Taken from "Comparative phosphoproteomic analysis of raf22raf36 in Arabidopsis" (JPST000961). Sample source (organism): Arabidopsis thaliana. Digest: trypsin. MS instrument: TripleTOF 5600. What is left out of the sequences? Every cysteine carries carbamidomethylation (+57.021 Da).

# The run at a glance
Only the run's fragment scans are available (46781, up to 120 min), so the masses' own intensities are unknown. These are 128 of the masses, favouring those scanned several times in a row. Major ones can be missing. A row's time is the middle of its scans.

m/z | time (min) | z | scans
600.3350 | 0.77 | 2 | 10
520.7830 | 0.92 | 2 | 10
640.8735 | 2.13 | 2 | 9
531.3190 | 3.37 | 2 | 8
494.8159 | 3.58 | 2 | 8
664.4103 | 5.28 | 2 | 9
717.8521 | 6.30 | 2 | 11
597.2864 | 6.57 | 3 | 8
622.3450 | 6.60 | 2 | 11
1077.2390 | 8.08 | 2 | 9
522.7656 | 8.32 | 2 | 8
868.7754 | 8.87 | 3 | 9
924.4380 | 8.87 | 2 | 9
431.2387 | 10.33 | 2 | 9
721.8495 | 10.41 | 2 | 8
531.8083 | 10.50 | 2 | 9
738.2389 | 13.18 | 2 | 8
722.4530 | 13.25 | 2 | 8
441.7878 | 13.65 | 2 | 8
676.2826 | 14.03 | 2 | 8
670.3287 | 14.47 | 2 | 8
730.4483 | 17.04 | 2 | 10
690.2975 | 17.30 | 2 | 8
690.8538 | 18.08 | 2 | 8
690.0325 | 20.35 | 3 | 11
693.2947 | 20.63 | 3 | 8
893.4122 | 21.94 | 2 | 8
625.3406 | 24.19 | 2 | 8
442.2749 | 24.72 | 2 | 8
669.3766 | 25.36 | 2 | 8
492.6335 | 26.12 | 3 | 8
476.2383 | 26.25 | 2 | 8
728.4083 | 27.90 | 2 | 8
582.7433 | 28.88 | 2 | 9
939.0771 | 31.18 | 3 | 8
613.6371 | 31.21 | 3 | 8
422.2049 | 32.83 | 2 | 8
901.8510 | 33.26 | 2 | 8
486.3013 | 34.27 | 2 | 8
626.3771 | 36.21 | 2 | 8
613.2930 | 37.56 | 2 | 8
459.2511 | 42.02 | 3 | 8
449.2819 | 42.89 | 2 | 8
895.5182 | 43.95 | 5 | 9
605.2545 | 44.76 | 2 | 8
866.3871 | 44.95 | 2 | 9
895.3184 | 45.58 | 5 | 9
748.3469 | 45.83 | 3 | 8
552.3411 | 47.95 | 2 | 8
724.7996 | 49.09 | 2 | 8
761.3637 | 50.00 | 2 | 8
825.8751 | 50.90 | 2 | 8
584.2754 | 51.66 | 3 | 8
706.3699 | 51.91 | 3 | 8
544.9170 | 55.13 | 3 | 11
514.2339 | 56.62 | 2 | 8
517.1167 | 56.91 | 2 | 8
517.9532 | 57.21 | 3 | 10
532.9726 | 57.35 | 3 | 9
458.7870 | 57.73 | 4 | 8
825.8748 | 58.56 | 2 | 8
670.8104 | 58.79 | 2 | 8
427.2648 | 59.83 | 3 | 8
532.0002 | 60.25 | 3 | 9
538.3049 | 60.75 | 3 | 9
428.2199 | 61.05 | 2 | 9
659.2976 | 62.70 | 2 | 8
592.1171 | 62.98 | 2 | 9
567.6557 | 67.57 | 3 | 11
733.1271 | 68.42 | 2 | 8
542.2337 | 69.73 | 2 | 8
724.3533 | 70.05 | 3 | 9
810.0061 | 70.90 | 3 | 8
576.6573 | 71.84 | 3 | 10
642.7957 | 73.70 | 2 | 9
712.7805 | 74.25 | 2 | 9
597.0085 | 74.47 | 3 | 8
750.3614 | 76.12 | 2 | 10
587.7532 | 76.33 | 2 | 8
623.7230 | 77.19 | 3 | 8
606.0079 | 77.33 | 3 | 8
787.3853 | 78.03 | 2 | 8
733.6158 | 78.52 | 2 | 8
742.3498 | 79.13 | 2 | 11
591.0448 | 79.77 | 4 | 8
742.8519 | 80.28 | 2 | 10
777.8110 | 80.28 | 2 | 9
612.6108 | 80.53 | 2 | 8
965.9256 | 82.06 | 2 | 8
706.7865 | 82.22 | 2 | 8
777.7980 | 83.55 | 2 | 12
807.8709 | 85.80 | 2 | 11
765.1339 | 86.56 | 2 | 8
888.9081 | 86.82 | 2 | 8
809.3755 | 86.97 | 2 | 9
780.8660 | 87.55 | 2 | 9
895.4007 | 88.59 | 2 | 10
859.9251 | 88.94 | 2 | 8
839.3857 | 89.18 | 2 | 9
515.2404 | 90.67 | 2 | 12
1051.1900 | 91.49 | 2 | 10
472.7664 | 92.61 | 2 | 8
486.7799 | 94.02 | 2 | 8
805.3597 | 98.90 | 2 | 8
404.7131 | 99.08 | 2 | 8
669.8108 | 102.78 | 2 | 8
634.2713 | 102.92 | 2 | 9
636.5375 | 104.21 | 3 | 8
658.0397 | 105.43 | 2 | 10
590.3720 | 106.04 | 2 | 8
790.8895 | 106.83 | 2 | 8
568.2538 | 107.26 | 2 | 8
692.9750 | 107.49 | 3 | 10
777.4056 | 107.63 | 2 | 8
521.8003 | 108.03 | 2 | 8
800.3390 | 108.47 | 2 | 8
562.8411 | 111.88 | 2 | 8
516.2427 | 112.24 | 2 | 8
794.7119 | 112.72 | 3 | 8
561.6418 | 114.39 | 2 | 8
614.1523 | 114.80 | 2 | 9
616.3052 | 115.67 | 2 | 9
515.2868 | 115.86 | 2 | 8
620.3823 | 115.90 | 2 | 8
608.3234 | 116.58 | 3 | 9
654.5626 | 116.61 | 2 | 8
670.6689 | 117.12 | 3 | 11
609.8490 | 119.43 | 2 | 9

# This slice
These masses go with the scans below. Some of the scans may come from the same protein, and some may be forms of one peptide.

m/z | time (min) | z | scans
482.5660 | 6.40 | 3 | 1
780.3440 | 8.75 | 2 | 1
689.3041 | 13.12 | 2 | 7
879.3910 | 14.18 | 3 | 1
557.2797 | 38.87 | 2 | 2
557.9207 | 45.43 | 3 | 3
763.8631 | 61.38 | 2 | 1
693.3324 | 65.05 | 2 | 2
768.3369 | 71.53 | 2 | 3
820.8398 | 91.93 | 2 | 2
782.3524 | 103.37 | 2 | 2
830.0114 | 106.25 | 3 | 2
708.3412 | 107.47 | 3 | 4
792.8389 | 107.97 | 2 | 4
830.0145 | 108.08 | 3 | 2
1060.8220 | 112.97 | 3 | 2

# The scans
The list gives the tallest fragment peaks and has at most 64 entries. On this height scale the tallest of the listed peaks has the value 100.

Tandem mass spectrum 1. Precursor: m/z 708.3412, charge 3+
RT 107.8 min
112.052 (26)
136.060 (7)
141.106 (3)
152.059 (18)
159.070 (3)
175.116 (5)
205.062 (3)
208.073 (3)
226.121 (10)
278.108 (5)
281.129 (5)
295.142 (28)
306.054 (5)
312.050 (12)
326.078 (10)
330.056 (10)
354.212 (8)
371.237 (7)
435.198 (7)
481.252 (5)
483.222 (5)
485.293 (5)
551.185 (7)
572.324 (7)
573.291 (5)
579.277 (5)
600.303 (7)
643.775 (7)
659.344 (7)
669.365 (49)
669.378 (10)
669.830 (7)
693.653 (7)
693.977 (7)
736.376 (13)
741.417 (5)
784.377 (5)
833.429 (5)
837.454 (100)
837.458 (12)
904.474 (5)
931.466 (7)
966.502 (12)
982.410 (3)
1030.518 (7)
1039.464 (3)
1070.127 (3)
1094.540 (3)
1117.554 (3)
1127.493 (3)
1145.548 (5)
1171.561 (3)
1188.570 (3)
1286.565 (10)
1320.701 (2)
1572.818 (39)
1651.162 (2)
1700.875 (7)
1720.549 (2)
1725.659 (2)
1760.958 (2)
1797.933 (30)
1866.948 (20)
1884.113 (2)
First choice: GTS(+79.97)PQPRPQQEPAPSNPVR (prob. 0.85); alternatively GT(+79.97)SPQPRPQQEPAPSNPVR (prob. 0.15)
Ion assignments, assuming the first:
* 175.116 = y(1)
* 326.078 = b(3)
* 354.212 = y(3)-NH3
* 371.237 = y(3)
* 483.222 = int. PQQE
* 551.185 = b(5)
* 572.324 = y(5)
* 643.775 = b(11)++
* 669.365 = y(6)
* 736.376 = int. PRPQQE
* 837.458 = y(8)
* 931.466 = b(9)-H3PO4
* 966.502 = y(9)
* 1094.540 = y(10)
* 1188.570 = b(11)-H3PO4
* 1286.565 = b(11)
* 1572.818 = y(14)
* 1700.875 = y(15)
* 1797.933 = y(16)
* 1866.948 = y(17)-H3PO4

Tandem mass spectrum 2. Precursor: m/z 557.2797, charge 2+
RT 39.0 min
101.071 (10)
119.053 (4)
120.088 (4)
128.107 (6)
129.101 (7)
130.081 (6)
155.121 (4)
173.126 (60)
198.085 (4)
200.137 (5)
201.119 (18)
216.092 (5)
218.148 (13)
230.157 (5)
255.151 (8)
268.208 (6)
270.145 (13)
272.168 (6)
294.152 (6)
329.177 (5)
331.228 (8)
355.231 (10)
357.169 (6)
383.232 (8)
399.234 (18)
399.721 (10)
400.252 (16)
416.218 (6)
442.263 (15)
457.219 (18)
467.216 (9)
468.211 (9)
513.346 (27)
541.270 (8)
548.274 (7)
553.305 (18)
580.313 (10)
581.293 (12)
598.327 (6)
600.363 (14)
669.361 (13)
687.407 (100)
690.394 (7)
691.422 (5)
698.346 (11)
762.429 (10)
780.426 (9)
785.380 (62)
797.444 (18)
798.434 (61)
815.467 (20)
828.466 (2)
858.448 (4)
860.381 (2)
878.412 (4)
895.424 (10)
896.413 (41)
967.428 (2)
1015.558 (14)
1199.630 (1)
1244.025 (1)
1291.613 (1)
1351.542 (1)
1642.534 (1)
First choice: SLQSSLS(+79.97)IAK (prob. 0.95)
Ion assignments:
* 101.071 = imm. Q
* 129.101 = y(1)-H2O
* 173.126 = a(2)
* 200.137 = y(2)-H2O
* 201.119 = b(2)
* 218.148 = y(2)
* 329.177 = b(3)
* 331.228 = y(3)
* 400.252 = y(4)-H3PO4
* 416.218 = b(4)
* 457.219 = y(8)++
* 513.346 = y(5)-H3PO4
* 548.274 = parent-H2O++
* 598.327 = b(6)-H2O
* 600.363 = y(6)-H3PO4
* 687.407 = y(7)-H3PO4
* 698.346 = y(6)
* 785.380 = y(7)
* 798.434 = b(8)-H3PO4
* 815.467 = y(8)-H3PO4
* 878.412 = b(8)-H2O
* 895.424 = y(8)-H2O
* 896.413 = b(8)
* 967.428 = b(9)

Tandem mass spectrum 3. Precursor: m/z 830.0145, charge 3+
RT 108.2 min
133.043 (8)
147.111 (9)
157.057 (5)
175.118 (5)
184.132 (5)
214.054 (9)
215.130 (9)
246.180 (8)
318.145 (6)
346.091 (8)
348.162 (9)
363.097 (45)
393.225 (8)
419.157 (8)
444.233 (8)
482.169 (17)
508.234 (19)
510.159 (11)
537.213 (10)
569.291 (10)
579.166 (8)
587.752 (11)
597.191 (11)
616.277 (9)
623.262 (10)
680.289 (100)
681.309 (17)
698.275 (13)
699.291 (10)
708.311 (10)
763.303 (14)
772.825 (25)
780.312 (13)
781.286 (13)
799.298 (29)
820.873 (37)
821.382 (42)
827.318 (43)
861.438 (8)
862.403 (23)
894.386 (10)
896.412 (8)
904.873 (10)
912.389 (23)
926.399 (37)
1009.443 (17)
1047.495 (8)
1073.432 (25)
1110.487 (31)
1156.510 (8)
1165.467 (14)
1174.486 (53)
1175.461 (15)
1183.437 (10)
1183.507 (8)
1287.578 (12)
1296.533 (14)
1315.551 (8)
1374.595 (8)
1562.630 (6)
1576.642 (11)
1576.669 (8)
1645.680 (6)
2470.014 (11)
First choice: CSDFSTTIDSSLTMVM(+31.99)GDDM(+15.99)VK (prob. 0.40); alternatively CSDFSTTIDSSLTM(+31.99)VMGDDM(+15.99)VK (prob. 0.40); alternatively CSDFSTTIDSSLTM(+15.99)VM(+31.99)GDDMVK (prob. 0.10)
Ion assignments, assuming the first:
* 133.043 = a(1)
* 147.111 = y(1)
* 246.180 = y(2)
* 363.097 = b(3)
* 482.169 = a(4)
* 508.234 = y(4)
* 510.159 = b(4)
* 537.213 = y(9)++
* 587.752 = y(10)++
* 597.191 = b(5)
* 623.262 = y(5)
* 680.289 = y(6)
* 780.312 = y(14)-NH3++
* 781.286 = b(7)-H2O
* 799.298 = b(7)
* 912.389 = b(8)
* 1073.432 = y(9)
* 1174.486 = y(10)
* 1183.437 = b(11)-H2O
* 1287.578 = y(11)
* 1296.533 = b(12)-H2O
* 1374.595 = y(12)
* 1576.642 = y(14)
* 1645.680 = b(15)

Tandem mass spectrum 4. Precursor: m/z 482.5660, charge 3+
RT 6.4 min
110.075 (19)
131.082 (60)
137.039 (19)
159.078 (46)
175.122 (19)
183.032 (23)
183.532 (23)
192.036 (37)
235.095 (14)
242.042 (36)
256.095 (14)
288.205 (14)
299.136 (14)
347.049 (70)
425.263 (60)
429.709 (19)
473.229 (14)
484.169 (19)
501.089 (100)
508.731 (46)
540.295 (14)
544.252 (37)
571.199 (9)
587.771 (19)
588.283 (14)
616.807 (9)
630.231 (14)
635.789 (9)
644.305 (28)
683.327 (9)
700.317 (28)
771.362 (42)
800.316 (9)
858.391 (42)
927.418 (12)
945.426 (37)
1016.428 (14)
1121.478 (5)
First choice: SALSAASSACDHIR (prob. 0.99)
Ion assignments:
* 131.082 = a(2)
* 159.078 = b(2)
* 175.122 = y(1)
* 288.205 = y(2)
* 425.263 = y(3)
* 508.731 = y(9)++
* 540.295 = y(4)
* 544.252 = y(10)++
* 587.771 = y(11)++
* 635.789 = y(12)-NH3++
* 644.305 = y(12)++
* 700.317 = y(5)
* 771.362 = y(6)
* 858.391 = y(7)
* 927.418 = y(8)-H2O
* 945.426 = y(8)

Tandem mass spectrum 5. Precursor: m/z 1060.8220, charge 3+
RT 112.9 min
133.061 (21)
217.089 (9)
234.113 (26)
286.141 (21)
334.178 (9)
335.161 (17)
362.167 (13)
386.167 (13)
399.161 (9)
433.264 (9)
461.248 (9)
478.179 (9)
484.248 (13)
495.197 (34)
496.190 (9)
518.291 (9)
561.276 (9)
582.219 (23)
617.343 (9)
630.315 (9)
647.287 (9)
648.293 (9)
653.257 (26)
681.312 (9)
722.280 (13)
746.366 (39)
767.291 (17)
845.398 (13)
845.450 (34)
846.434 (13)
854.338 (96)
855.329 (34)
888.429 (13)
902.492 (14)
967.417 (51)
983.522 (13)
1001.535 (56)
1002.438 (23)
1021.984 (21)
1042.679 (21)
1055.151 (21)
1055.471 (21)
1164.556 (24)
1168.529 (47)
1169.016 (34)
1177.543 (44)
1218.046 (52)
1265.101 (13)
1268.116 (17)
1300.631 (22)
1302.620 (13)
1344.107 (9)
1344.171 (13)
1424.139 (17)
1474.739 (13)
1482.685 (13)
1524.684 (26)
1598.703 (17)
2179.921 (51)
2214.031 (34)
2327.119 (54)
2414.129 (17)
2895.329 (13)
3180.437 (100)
First choice: GDIPTYVVGVNADAYSHDEPIISNASCTTN (prob. 0.90)
Ion assignments:
* 133.061 = y(1)
* 286.141 = b(3)
* 335.161 = y(3)
* 484.248 = b(5)
* 582.219 = y(5)
* 653.257 = y(6)
* 746.366 = b(7)
* 767.291 = y(7)
* 845.450 = b(8)
* 854.338 = y(8)
* 967.417 = y(9)
* 983.522 = b(10)-H2O
* 1001.535 = b(10)
* 1002.438 = b(19)++
* 1055.151 = parent-NH3+++
* 1168.529 = y(22)++
* 1177.543 = y(11)
* 1218.046 = y(23)++
* 1524.684 = b(29)++
* 2179.921 = y(20)
* 2214.031 = b(21)
* 2327.119 = b(22)
* 2414.129 = b(23)
* 2895.329 = y(27)
* 3180.437 = parent

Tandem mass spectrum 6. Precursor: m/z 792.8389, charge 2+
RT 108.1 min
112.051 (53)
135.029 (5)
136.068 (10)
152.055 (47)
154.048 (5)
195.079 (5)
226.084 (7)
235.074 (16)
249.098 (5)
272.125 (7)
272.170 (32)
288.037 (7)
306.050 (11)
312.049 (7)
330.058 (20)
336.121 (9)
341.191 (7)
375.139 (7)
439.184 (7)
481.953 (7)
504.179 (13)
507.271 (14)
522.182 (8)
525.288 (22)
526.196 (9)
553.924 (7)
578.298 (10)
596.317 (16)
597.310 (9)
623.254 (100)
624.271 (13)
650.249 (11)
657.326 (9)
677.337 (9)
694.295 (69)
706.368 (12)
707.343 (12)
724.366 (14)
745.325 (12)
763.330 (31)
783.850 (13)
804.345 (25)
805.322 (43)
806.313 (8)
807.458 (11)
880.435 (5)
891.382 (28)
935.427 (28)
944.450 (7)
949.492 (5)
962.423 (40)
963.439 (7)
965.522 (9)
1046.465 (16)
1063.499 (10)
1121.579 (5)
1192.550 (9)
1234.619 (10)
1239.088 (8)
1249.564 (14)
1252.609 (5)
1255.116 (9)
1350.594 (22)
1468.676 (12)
First choice: SM(+15.99)TGEQIQAPSS(+79.97)PR (prob. 0.95)
Ion assignments:
* 235.074 = b(2)
* 272.125 = b(3)-CH4SO
* 272.170 = y(2)
* 336.121 = b(3)
* 341.191 = y(3)-H3PO4
* 375.139 = b(4)-H2O
* 504.179 = b(5)-H2O
* 522.182 = b(5)
* 525.288 = y(5)-H3PO4
* 526.196 = y(4)
* 596.317 = y(6)-H3PO4
* 623.254 = y(5)
* 650.249 = b(6)
* 694.295 = y(6)
* 724.366 = y(7)-H3PO4
* 745.325 = b(7)-H2O
* 763.330 = b(7)
* 804.345 = y(7)-H2O
* 805.322 = y(7)-NH3
* 891.382 = b(8)
* 935.427 = y(8)
* 962.423 = b(9)
* 965.522 = y(9)-H3PO4
* 1046.465 = y(9)-NH3
* 1063.499 = y(9)
* 1192.550 = y(10)
* 1249.564 = y(11)
* 1252.609 = y(12)-H3PO4
* 1350.594 = y(12)

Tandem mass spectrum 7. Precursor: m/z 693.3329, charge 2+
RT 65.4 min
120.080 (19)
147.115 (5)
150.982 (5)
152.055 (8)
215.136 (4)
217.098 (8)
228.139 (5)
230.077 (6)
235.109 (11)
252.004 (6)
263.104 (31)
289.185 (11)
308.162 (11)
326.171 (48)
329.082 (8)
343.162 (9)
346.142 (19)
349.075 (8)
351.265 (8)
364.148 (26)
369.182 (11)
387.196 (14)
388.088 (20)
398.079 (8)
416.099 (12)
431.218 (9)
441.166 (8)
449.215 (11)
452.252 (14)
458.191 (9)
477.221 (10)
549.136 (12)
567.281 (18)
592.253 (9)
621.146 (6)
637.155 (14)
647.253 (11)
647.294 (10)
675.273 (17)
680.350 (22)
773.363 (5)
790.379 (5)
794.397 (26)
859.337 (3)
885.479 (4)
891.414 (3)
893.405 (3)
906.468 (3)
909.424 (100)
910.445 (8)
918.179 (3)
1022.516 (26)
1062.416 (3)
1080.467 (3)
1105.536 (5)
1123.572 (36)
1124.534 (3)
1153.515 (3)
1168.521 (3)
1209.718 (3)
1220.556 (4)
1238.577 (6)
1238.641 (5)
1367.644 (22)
First choice: FDTIDNLDYAAK (prob. 0.99)
Ion assignments:
* 120.080 = imm. F
* 147.115 = y(1)
* 215.136 = int. TI
* 230.077 = int. DN
* 235.109 = a(2)
* 263.104 = b(2)
* 289.185 = y(3)
* 343.162 = int. IDN
* 346.142 = b(3)-H2O
* 364.148 = b(3)
* 452.252 = y(4)
* 567.281 = y(5)
* 592.253 = b(5)
* 680.350 = y(6)
* 794.397 = y(7)
* 891.414 = y(8)-H2O
* 909.424 = y(8)
* 1022.516 = y(9)
* 1080.467 = b(9)-NH3
* 1105.536 = y(10)-H2O
* 1123.572 = y(10)
* 1168.521 = b(10)
* 1220.556 = y(11)-H2O
* 1238.577 = y(11)

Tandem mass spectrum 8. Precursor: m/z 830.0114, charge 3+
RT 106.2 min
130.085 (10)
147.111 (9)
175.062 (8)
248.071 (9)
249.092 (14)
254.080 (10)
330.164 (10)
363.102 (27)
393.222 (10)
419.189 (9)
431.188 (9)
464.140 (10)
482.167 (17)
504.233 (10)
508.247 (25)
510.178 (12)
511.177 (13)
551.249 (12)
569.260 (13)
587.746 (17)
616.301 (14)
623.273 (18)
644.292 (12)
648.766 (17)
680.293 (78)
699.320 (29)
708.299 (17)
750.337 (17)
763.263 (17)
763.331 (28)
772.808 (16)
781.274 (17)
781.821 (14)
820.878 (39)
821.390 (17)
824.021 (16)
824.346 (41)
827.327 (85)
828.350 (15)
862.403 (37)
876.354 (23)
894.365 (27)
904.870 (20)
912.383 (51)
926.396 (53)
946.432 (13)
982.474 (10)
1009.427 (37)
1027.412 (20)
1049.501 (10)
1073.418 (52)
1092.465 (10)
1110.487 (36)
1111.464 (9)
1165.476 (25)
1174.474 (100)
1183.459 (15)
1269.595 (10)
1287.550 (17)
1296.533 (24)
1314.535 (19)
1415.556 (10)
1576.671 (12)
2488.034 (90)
First choice: CSDFSTTIDSSLTM(+31.99)VMGDDM(+15.99)VK (prob. 0.70); alternatively CSDFSTTIDSSLTMVM(+31.99)GDDM(+15.99)VK (prob. 0.20)
Ion assignments, assuming the first:
* 130.085 = y(1)-NH3
* 147.111 = y(1)
* 248.071 = b(2)
* 363.102 = b(3)
* 393.222 = y(3)
* 508.247 = y(4)
* 510.178 = b(4)
* 587.746 = y(10)++
* 616.301 = y(6)-CH4SO
* 623.273 = y(5)
* 644.292 = y(11)++
* 680.293 = y(6)
* 781.274 = b(7)-H2O
* 824.021 = parent-H2O+++
* 824.346 = parent-NH3+++
* 894.365 = b(8)-H2O
* 912.383 = b(8)
* 946.432 = y(17)++
* 1027.412 = b(9)
* 1073.418 = y(9)
* 1110.487 = y(10)-CH4SO
* 1174.474 = y(10)
* 1183.459 = b(11)-H2O
* 1287.550 = y(11)
* 1296.533 = b(12)-H2O
* 1314.535 = b(12)
* 1576.671 = y(14)
* 2488.034 = parent

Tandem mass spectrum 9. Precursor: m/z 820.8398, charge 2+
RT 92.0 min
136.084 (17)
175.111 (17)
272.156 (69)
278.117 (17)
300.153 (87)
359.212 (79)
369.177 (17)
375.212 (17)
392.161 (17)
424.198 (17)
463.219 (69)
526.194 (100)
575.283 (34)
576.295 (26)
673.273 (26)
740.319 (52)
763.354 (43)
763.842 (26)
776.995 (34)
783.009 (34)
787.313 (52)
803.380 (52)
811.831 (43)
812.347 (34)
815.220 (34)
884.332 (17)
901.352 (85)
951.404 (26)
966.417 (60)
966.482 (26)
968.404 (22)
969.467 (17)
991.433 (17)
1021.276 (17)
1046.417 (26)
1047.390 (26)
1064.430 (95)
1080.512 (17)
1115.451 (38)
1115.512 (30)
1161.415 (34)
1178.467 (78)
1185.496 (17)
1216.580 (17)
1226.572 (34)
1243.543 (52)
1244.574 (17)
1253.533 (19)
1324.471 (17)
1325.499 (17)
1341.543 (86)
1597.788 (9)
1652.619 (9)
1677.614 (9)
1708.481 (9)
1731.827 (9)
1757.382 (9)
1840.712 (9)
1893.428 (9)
First choice: (+42.01)-SGLYNYNNFSPS(+79.97)R (prob. 0.75); alternatively (+42.01)-SGLYNYNNFS(+79.97)PSR (prob. 0.25)
Ion assignments, assuming the first:
* 272.156 = a(3)
* 300.153 = b(3)
* 463.219 = b(4)
* 526.194 = y(4)
* 575.283 = y(5)-H3PO4
* 673.273 = y(5)
* 740.319 = b(6)
* 787.313 = y(6)
* 803.380 = y(7)-H3PO4
* 811.831 = parent-H2O++
* 884.332 = y(7)-NH3
* 901.352 = y(7)
* 968.404 = b(8)
* 1046.417 = y(8)-H2O
* 1047.390 = y(8)-NH3
* 1064.430 = y(8)
* 1161.415 = y(9)-NH3
* 1178.467 = y(9)
* 1185.496 = b(10)-NH3
* 1243.543 = y(10)-H3PO4
* 1341.543 = y(10)

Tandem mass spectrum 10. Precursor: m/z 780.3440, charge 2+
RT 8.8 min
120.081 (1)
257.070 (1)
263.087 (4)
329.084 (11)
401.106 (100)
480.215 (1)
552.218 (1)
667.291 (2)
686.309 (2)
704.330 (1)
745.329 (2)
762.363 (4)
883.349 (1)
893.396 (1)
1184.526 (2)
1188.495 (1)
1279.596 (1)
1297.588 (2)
First choice: ELESFASESGFLDE (prob. 0.90)
Ion assignments:
* 120.081 = imm. F
* 263.087 = y(2)
* 667.291 = y(6)
* 893.396 = b(8)
* 1184.526 = b(11)
* 1188.495 = y(11)
* 1279.596 = b(12)-H2O
* 1297.588 = b(12)

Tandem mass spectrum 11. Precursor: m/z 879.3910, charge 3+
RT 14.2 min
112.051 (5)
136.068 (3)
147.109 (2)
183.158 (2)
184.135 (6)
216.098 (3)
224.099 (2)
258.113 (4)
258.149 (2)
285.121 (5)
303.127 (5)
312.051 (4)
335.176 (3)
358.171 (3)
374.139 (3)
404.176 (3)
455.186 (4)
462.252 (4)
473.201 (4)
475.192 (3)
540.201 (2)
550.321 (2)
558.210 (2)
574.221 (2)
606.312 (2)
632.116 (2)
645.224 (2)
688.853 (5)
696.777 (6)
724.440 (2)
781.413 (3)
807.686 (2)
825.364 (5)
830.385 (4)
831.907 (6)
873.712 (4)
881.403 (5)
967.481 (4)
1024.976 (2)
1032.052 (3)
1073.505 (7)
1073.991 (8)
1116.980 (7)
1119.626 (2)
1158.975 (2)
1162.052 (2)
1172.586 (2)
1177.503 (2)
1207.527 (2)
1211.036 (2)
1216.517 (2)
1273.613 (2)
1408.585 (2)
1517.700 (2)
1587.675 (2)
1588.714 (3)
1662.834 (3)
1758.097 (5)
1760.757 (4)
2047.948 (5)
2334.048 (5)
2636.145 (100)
First choice: SGASTSGGGDVGDASAYQSRPS(+79.97)VSVEK (prob. 0.70); alternatively SGASTSGGGDVGDASAYQS(+79.97)RPSVSVEK (prob. 0.10)
Ion assignments, assuming the first:
* 147.109 = y(1)
* 216.098 = b(3)
* 258.149 = y(2)-H2O
* 285.121 = b(4)-H2O
* 303.127 = b(4)
* 404.176 = b(5)
* 462.252 = y(4)
* 473.201 = b(6)-H2O
* 807.686 = y(24)+++
* 825.364 = y(7)
* 831.907 = y(16)-H3PO4++
* 873.712 = parent-NH3+++
* 967.481 = y(19)-H3PO4++
* 1116.980 = y(22)++
* 1158.975 = y(23)-NH3++
* 1162.052 = y(24)-H3PO4++
* 1211.036 = y(24)++
* 1517.700 = y(13)
* 1588.714 = y(14)
* 1662.834 = y(16)-H3PO4
* 1760.757 = y(16)
* 2047.948 = y(21)-H3PO4
* 2334.048 = y(23)

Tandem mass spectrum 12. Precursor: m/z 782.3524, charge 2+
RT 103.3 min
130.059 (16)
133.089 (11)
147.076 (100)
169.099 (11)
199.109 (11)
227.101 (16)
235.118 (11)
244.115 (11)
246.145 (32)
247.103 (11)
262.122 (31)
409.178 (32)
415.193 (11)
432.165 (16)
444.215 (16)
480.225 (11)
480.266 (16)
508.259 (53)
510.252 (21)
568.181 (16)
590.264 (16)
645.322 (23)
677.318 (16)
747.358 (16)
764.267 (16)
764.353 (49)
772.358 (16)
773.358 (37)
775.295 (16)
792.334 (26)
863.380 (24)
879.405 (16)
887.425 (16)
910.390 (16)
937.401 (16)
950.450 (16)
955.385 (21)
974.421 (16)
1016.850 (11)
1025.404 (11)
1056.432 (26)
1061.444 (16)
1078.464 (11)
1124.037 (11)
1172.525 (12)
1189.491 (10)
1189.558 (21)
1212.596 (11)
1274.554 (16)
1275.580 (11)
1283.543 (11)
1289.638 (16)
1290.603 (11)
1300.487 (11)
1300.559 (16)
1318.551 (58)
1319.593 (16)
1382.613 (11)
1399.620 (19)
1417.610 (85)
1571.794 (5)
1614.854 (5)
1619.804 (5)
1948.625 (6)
First choice: GFGFVTYDSSQEVQ (prob. 0.99)
Ion assignments:
* 147.076 = y(1)
* 246.145 = y(2)
* 262.122 = b(3)
* 409.178 = b(4)
* 508.259 = b(5)
* 590.264 = y(5)
* 677.318 = y(6)
* 772.358 = b(7)
* 773.358 = parent-H2O++
* 775.295 = y(7)-NH3
* 792.334 = y(7)
* 937.401 = y(8)-H2O
* 955.385 = y(8)
* 974.421 = b(9)
* 1056.432 = y(9)
* 1061.444 = b(10)
* 1189.491 = b(11)
* 1300.559 = b(12)-H2O
* 1318.551 = b(12)
* 1399.620 = b(13)-H2O
* 1417.610 = b(13)

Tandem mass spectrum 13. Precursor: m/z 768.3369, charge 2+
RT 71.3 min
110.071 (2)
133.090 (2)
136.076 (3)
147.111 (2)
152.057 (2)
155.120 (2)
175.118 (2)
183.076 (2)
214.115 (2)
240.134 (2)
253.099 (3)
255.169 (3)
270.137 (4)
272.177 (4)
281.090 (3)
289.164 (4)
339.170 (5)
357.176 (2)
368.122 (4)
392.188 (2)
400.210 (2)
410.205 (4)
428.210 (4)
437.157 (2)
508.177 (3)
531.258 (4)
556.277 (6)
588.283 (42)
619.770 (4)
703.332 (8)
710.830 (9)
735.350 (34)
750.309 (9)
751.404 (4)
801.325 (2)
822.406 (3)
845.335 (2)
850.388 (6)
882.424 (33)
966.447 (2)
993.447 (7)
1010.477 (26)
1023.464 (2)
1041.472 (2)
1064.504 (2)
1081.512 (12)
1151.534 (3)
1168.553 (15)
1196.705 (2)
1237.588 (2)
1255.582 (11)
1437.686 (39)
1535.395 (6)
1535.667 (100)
First choice: S(+79.97)ISSAQFFGNQNR (prob. 0.99)
Ion assignments:
* 175.118 = y(1)
* 253.099 = a(2)
* 281.090 = b(2)
* 289.164 = y(2)
* 357.176 = b(4)-H3PO4
* 368.122 = b(3)
* 428.210 = b(5)-H3PO4
* 508.177 = b(5)-H2O
* 531.258 = y(4)
* 556.277 = b(6)-H3PO4
* 588.283 = y(5)
* 619.770 = y(11)-NH3++
* 703.332 = b(7)-H3PO4
* 735.350 = y(6)
* 801.325 = b(7)
* 882.424 = y(7)
* 993.447 = y(8)-NH3
* 1010.477 = y(8)
* 1064.504 = y(9)-NH3
* 1081.512 = y(9)
* 1151.534 = y(10)-NH3
* 1168.553 = y(10)
* 1237.588 = y(11)-H2O
* 1255.582 = y(11)
* 1535.667 = parent

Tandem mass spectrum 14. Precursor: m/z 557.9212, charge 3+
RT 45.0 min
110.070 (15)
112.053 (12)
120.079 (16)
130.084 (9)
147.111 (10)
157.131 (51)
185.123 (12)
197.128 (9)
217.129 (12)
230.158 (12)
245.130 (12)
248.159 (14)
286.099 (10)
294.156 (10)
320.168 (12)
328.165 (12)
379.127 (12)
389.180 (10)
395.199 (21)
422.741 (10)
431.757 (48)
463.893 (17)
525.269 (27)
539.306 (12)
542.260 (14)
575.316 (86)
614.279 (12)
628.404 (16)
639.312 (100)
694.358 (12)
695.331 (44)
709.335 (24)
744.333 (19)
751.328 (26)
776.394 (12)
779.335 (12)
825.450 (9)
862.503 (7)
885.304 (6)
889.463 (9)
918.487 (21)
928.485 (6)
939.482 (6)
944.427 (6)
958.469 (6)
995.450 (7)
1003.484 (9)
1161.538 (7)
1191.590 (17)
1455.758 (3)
First choice: ALS(+79.97)ESTNLHPFM(+15.99)TK (prob. 0.75); alternatively ALSES(+79.97)TNLHPFM(+15.99)TK (prob. 0.20)
Ion assignments, assuming the first:
* 110.070 = imm. H
* 120.079 = imm. F
* 130.084 = y(1)-NH3
* 147.111 = y(1)
* 157.131 = a(2)
* 245.130 = int. PF
* 248.159 = y(2)
* 320.168 = y(5)++
* 395.199 = y(3)
* 525.269 = parent-H3PO4+++
* 542.260 = y(4)
* 575.316 = y(5)-CH4SO
* 639.312 = y(5)
* 695.331 = y(12)-H3PO4++
* 889.463 = y(7)
* 1003.484 = y(8)
* 1191.590 = y(10)

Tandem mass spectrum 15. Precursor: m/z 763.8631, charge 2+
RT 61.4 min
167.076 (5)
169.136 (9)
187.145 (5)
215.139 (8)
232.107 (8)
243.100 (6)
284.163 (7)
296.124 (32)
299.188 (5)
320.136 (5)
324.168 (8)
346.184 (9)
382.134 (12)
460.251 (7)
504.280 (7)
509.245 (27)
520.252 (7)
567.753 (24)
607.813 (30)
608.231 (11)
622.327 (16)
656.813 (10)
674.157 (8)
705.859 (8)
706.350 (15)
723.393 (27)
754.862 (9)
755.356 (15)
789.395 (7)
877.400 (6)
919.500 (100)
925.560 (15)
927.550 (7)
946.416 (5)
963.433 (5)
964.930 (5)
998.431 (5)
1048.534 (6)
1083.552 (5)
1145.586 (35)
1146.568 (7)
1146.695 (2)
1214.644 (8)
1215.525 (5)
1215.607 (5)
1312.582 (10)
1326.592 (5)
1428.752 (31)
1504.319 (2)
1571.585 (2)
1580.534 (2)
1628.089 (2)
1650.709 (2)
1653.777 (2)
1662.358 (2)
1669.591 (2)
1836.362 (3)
First choice: TLS(+79.97)PEPVTIYGNR (prob. 0.99)
Ion assignments:
* 187.145 = a(2)
* 215.139 = b(2)
* 284.163 = b(3)-H3PO4
* 346.184 = y(3)
* 382.134 = b(3)
* 460.251 = y(8)++
* 509.245 = y(4)
* 607.813 = y(11)-H3PO4++
* 608.231 = b(5)
* 622.327 = y(5)
* 656.813 = y(11)++
* 706.350 = y(6)-NH3
* 754.862 = parent-H2O++
* 755.356 = parent-NH3++
* 919.500 = y(8)
* 1048.534 = y(9)
* 1083.552 = b(10)-H3PO4
* 1145.586 = y(10)
* 1312.582 = y(11)

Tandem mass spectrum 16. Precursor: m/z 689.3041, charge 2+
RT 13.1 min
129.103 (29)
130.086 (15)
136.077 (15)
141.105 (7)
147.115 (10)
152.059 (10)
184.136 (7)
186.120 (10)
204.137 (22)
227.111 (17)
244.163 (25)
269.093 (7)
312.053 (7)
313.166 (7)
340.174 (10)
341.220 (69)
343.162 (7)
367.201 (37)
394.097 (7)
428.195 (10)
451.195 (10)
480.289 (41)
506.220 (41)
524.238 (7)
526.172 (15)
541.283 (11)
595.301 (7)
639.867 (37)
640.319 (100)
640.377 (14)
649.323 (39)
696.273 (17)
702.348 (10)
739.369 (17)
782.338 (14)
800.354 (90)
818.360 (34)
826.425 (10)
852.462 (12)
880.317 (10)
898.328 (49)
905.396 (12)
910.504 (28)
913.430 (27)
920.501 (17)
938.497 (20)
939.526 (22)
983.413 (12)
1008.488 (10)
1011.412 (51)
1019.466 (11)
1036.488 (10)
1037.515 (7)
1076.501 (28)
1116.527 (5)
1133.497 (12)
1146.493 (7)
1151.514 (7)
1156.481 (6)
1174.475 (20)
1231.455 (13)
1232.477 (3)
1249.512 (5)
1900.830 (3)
First choice: SRS(+79.97)DLGSDLYGK (prob. 0.90); alternatively S(+79.97)RSDLGSDLYGK (prob. 0.05)
Ion assignments, assuming the first:
* 129.103 = y(1)-H2O
* 130.086 = y(1)-NH3
* 136.077 = imm. Y
* 147.115 = y(1)
* 204.137 = y(2)
* 227.111 = b(2)-NH3
* 313.166 = b(3)-H3PO4
* 343.162 = b(7)-H3PO4++
* 367.201 = y(3)
* 428.195 = b(4)-H3PO4
* 480.289 = y(4)
* 506.220 = b(9)++
* 526.172 = b(4)
* 541.283 = b(5)-H3PO4
* 595.301 = y(5)
* 640.319 = parent-H3PO4++
* 696.273 = b(6)
* 739.369 = y(7)
* 800.354 = b(8)-H3PO4
* 852.462 = y(8)
* 880.317 = b(8)-H2O
* 898.328 = b(8)
* 913.430 = b(9)-H3PO4
* 1011.412 = b(9)
* 1036.488 = y(10)-H3PO4
* 1076.501 = b(10)-H3PO4
* 1146.493 = a(10)
* 1156.481 = b(10)-H2O
* 1174.475 = b(10)

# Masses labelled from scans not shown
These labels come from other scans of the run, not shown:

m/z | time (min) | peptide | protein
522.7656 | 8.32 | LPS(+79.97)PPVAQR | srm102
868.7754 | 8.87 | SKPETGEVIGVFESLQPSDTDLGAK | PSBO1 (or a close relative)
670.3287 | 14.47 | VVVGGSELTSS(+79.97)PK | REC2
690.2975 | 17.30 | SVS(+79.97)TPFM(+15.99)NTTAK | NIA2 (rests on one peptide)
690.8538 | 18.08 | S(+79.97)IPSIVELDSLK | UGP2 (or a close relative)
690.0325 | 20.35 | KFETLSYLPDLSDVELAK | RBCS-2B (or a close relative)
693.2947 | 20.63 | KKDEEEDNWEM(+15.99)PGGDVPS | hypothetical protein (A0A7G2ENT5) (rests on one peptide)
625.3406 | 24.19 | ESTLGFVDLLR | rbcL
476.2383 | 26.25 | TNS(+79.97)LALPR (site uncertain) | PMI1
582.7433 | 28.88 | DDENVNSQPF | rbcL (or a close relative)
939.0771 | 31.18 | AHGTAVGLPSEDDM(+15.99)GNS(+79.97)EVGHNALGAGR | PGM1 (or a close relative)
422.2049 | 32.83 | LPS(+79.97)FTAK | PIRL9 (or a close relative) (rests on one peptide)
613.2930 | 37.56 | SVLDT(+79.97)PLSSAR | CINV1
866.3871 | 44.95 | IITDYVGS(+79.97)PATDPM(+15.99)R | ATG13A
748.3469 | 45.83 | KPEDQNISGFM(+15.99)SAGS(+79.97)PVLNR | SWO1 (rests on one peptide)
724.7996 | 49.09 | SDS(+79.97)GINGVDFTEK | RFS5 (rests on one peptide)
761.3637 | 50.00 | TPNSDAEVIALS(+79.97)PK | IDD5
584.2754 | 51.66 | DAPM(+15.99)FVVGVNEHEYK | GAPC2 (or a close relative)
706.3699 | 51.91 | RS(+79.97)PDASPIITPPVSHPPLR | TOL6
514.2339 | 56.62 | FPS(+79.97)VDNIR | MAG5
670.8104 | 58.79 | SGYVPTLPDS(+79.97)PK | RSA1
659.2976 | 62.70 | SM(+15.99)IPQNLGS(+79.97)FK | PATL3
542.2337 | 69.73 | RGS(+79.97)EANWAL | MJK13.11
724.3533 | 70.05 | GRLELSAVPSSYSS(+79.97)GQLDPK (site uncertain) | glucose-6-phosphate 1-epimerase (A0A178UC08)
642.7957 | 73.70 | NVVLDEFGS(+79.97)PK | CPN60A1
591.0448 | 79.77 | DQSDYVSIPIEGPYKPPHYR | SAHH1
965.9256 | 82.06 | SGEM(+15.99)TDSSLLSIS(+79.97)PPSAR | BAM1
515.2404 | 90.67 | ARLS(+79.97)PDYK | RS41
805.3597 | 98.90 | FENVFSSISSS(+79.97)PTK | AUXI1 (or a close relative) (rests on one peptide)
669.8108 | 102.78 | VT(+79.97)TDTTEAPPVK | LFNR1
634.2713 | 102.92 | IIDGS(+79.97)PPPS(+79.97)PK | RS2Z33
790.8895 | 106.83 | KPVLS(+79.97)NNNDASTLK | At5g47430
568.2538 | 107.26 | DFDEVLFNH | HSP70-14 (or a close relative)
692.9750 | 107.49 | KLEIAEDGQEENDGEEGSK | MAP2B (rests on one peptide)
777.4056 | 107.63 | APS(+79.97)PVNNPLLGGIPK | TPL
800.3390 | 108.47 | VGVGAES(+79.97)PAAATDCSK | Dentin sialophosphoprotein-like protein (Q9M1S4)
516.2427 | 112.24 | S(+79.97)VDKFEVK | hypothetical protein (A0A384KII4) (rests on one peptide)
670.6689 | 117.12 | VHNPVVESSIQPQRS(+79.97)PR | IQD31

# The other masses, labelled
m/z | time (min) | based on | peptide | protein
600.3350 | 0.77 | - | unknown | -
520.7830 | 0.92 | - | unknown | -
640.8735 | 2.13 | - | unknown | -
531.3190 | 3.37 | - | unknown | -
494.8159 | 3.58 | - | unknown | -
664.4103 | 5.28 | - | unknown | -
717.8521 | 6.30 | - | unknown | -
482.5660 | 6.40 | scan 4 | SALSAASSACDHIR | MDH1 (or a close relative)
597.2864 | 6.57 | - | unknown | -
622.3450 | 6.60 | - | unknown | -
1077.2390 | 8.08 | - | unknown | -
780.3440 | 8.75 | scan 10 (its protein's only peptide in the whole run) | ELESFASESGFLDE | CLPT2 (rests on one peptide)
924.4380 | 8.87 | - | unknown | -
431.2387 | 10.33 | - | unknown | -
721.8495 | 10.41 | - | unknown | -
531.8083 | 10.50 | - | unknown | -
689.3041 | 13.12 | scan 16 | SRS(+79.97)DLGSDLYGK (site uncertain) | FREE1
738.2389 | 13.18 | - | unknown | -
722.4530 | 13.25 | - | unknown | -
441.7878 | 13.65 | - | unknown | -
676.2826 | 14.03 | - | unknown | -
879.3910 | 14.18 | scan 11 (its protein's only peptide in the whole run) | SGASTSGGGDVGDASAYQSRPS(+79.97)VSVEK (uncertain) | DNA-directed RNA polymerase subunit beta, putative (DUF630 and DUF632) (F4JMA6), if the peptide is right (rests on one peptide)
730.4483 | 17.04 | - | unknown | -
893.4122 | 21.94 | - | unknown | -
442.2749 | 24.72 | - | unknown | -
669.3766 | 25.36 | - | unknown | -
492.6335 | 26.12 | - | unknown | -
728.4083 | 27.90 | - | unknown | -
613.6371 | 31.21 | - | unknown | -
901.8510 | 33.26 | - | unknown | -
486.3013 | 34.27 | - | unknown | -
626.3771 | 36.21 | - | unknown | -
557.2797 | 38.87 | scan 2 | SLQSSLS(+79.97)IAK | VIII-1 (or a close relative)
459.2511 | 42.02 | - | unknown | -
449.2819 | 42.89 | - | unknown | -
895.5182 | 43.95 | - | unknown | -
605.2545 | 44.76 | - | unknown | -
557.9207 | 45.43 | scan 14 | ALS(+79.97)ESTNLHPFM(+15.99)TK (site uncertain) | PHOT1
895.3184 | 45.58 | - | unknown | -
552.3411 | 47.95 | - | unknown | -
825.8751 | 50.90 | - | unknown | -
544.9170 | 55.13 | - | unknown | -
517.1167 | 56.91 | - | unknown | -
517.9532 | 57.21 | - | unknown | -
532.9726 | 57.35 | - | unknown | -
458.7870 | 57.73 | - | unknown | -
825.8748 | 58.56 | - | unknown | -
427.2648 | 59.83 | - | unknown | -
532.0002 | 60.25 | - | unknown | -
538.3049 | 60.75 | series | likely an ethoxylated polymer, one of a series 44.026 Da apart in neutral mass | -
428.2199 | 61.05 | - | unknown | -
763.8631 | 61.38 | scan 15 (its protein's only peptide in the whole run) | TLS(+79.97)PEPVTIYGNR | hypothetical protein (A0A7G2EL69) (rests on one peptide)
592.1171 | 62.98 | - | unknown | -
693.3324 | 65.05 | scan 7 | FDTIDNLDYAAK | PSBQ1
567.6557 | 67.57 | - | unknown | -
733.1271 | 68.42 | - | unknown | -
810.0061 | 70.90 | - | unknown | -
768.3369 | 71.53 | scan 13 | S(+79.97)ISSAQFFGNQNR | AGD9
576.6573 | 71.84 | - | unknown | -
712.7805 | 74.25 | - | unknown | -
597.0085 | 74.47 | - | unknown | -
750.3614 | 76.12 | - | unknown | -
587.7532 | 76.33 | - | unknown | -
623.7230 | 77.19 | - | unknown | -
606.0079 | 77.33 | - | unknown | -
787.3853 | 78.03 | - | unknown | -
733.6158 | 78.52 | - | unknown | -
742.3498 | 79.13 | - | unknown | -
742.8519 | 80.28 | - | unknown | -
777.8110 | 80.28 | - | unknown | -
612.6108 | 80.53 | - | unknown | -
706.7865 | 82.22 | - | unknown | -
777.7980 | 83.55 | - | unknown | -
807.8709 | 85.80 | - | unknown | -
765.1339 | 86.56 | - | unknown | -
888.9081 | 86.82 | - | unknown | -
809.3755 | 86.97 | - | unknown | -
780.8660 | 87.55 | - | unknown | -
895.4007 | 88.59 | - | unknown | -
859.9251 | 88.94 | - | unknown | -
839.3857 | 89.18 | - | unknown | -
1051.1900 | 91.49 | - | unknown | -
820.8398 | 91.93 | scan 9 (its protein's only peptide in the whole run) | (+42.01)-SGLYNYNNFSPS(+79.97)R (site uncertain) | At3g08620 (rests on one peptide)
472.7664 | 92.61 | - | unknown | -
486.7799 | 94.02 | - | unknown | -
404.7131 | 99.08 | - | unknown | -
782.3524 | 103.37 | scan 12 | GFGFVTYDSSQEVQ | CP29B
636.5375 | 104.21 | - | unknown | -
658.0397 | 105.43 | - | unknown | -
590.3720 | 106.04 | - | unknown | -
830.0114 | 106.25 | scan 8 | CSDFSTTIDSSLTM(+31.99)VMGDDM(+15.99)VK (site uncertain) | GAPA1
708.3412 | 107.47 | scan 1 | GTS(+79.97)PQPRPQQEPAPSNPVR (site uncertain) | PHOT1
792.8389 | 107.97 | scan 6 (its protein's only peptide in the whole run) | SM(+15.99)TGEQIQAPSS(+79.97)PR | CCC1 (rests on one peptide)
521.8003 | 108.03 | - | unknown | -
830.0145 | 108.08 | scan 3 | CSDFSTTIDSSLTMVM(+31.99)GDDM(+15.99)VK (site uncertain) | GAPA1
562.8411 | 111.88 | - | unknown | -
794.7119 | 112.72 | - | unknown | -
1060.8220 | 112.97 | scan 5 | GDIPTYVVGVNADAYSHDEPIISNASCTTN | GAPA1
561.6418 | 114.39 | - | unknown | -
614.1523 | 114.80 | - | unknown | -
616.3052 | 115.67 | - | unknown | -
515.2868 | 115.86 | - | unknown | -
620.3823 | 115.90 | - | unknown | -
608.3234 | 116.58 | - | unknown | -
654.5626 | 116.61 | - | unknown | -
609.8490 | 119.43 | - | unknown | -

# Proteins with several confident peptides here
- Scans 1 and 14: 2 peptides of Phototropin-1 (PHOT1, O48963). These scans cover residues 56-74 and 348-361 of its 996 residues.
- Scans 3, 5 and 8: 2 peptides of Glyceraldehyde-3-phosphate dehydrogenase GAPA1, chloroplastic (GAPA1, P25856). These scans cover residues 187-216 and 348-369 of its 396 residues.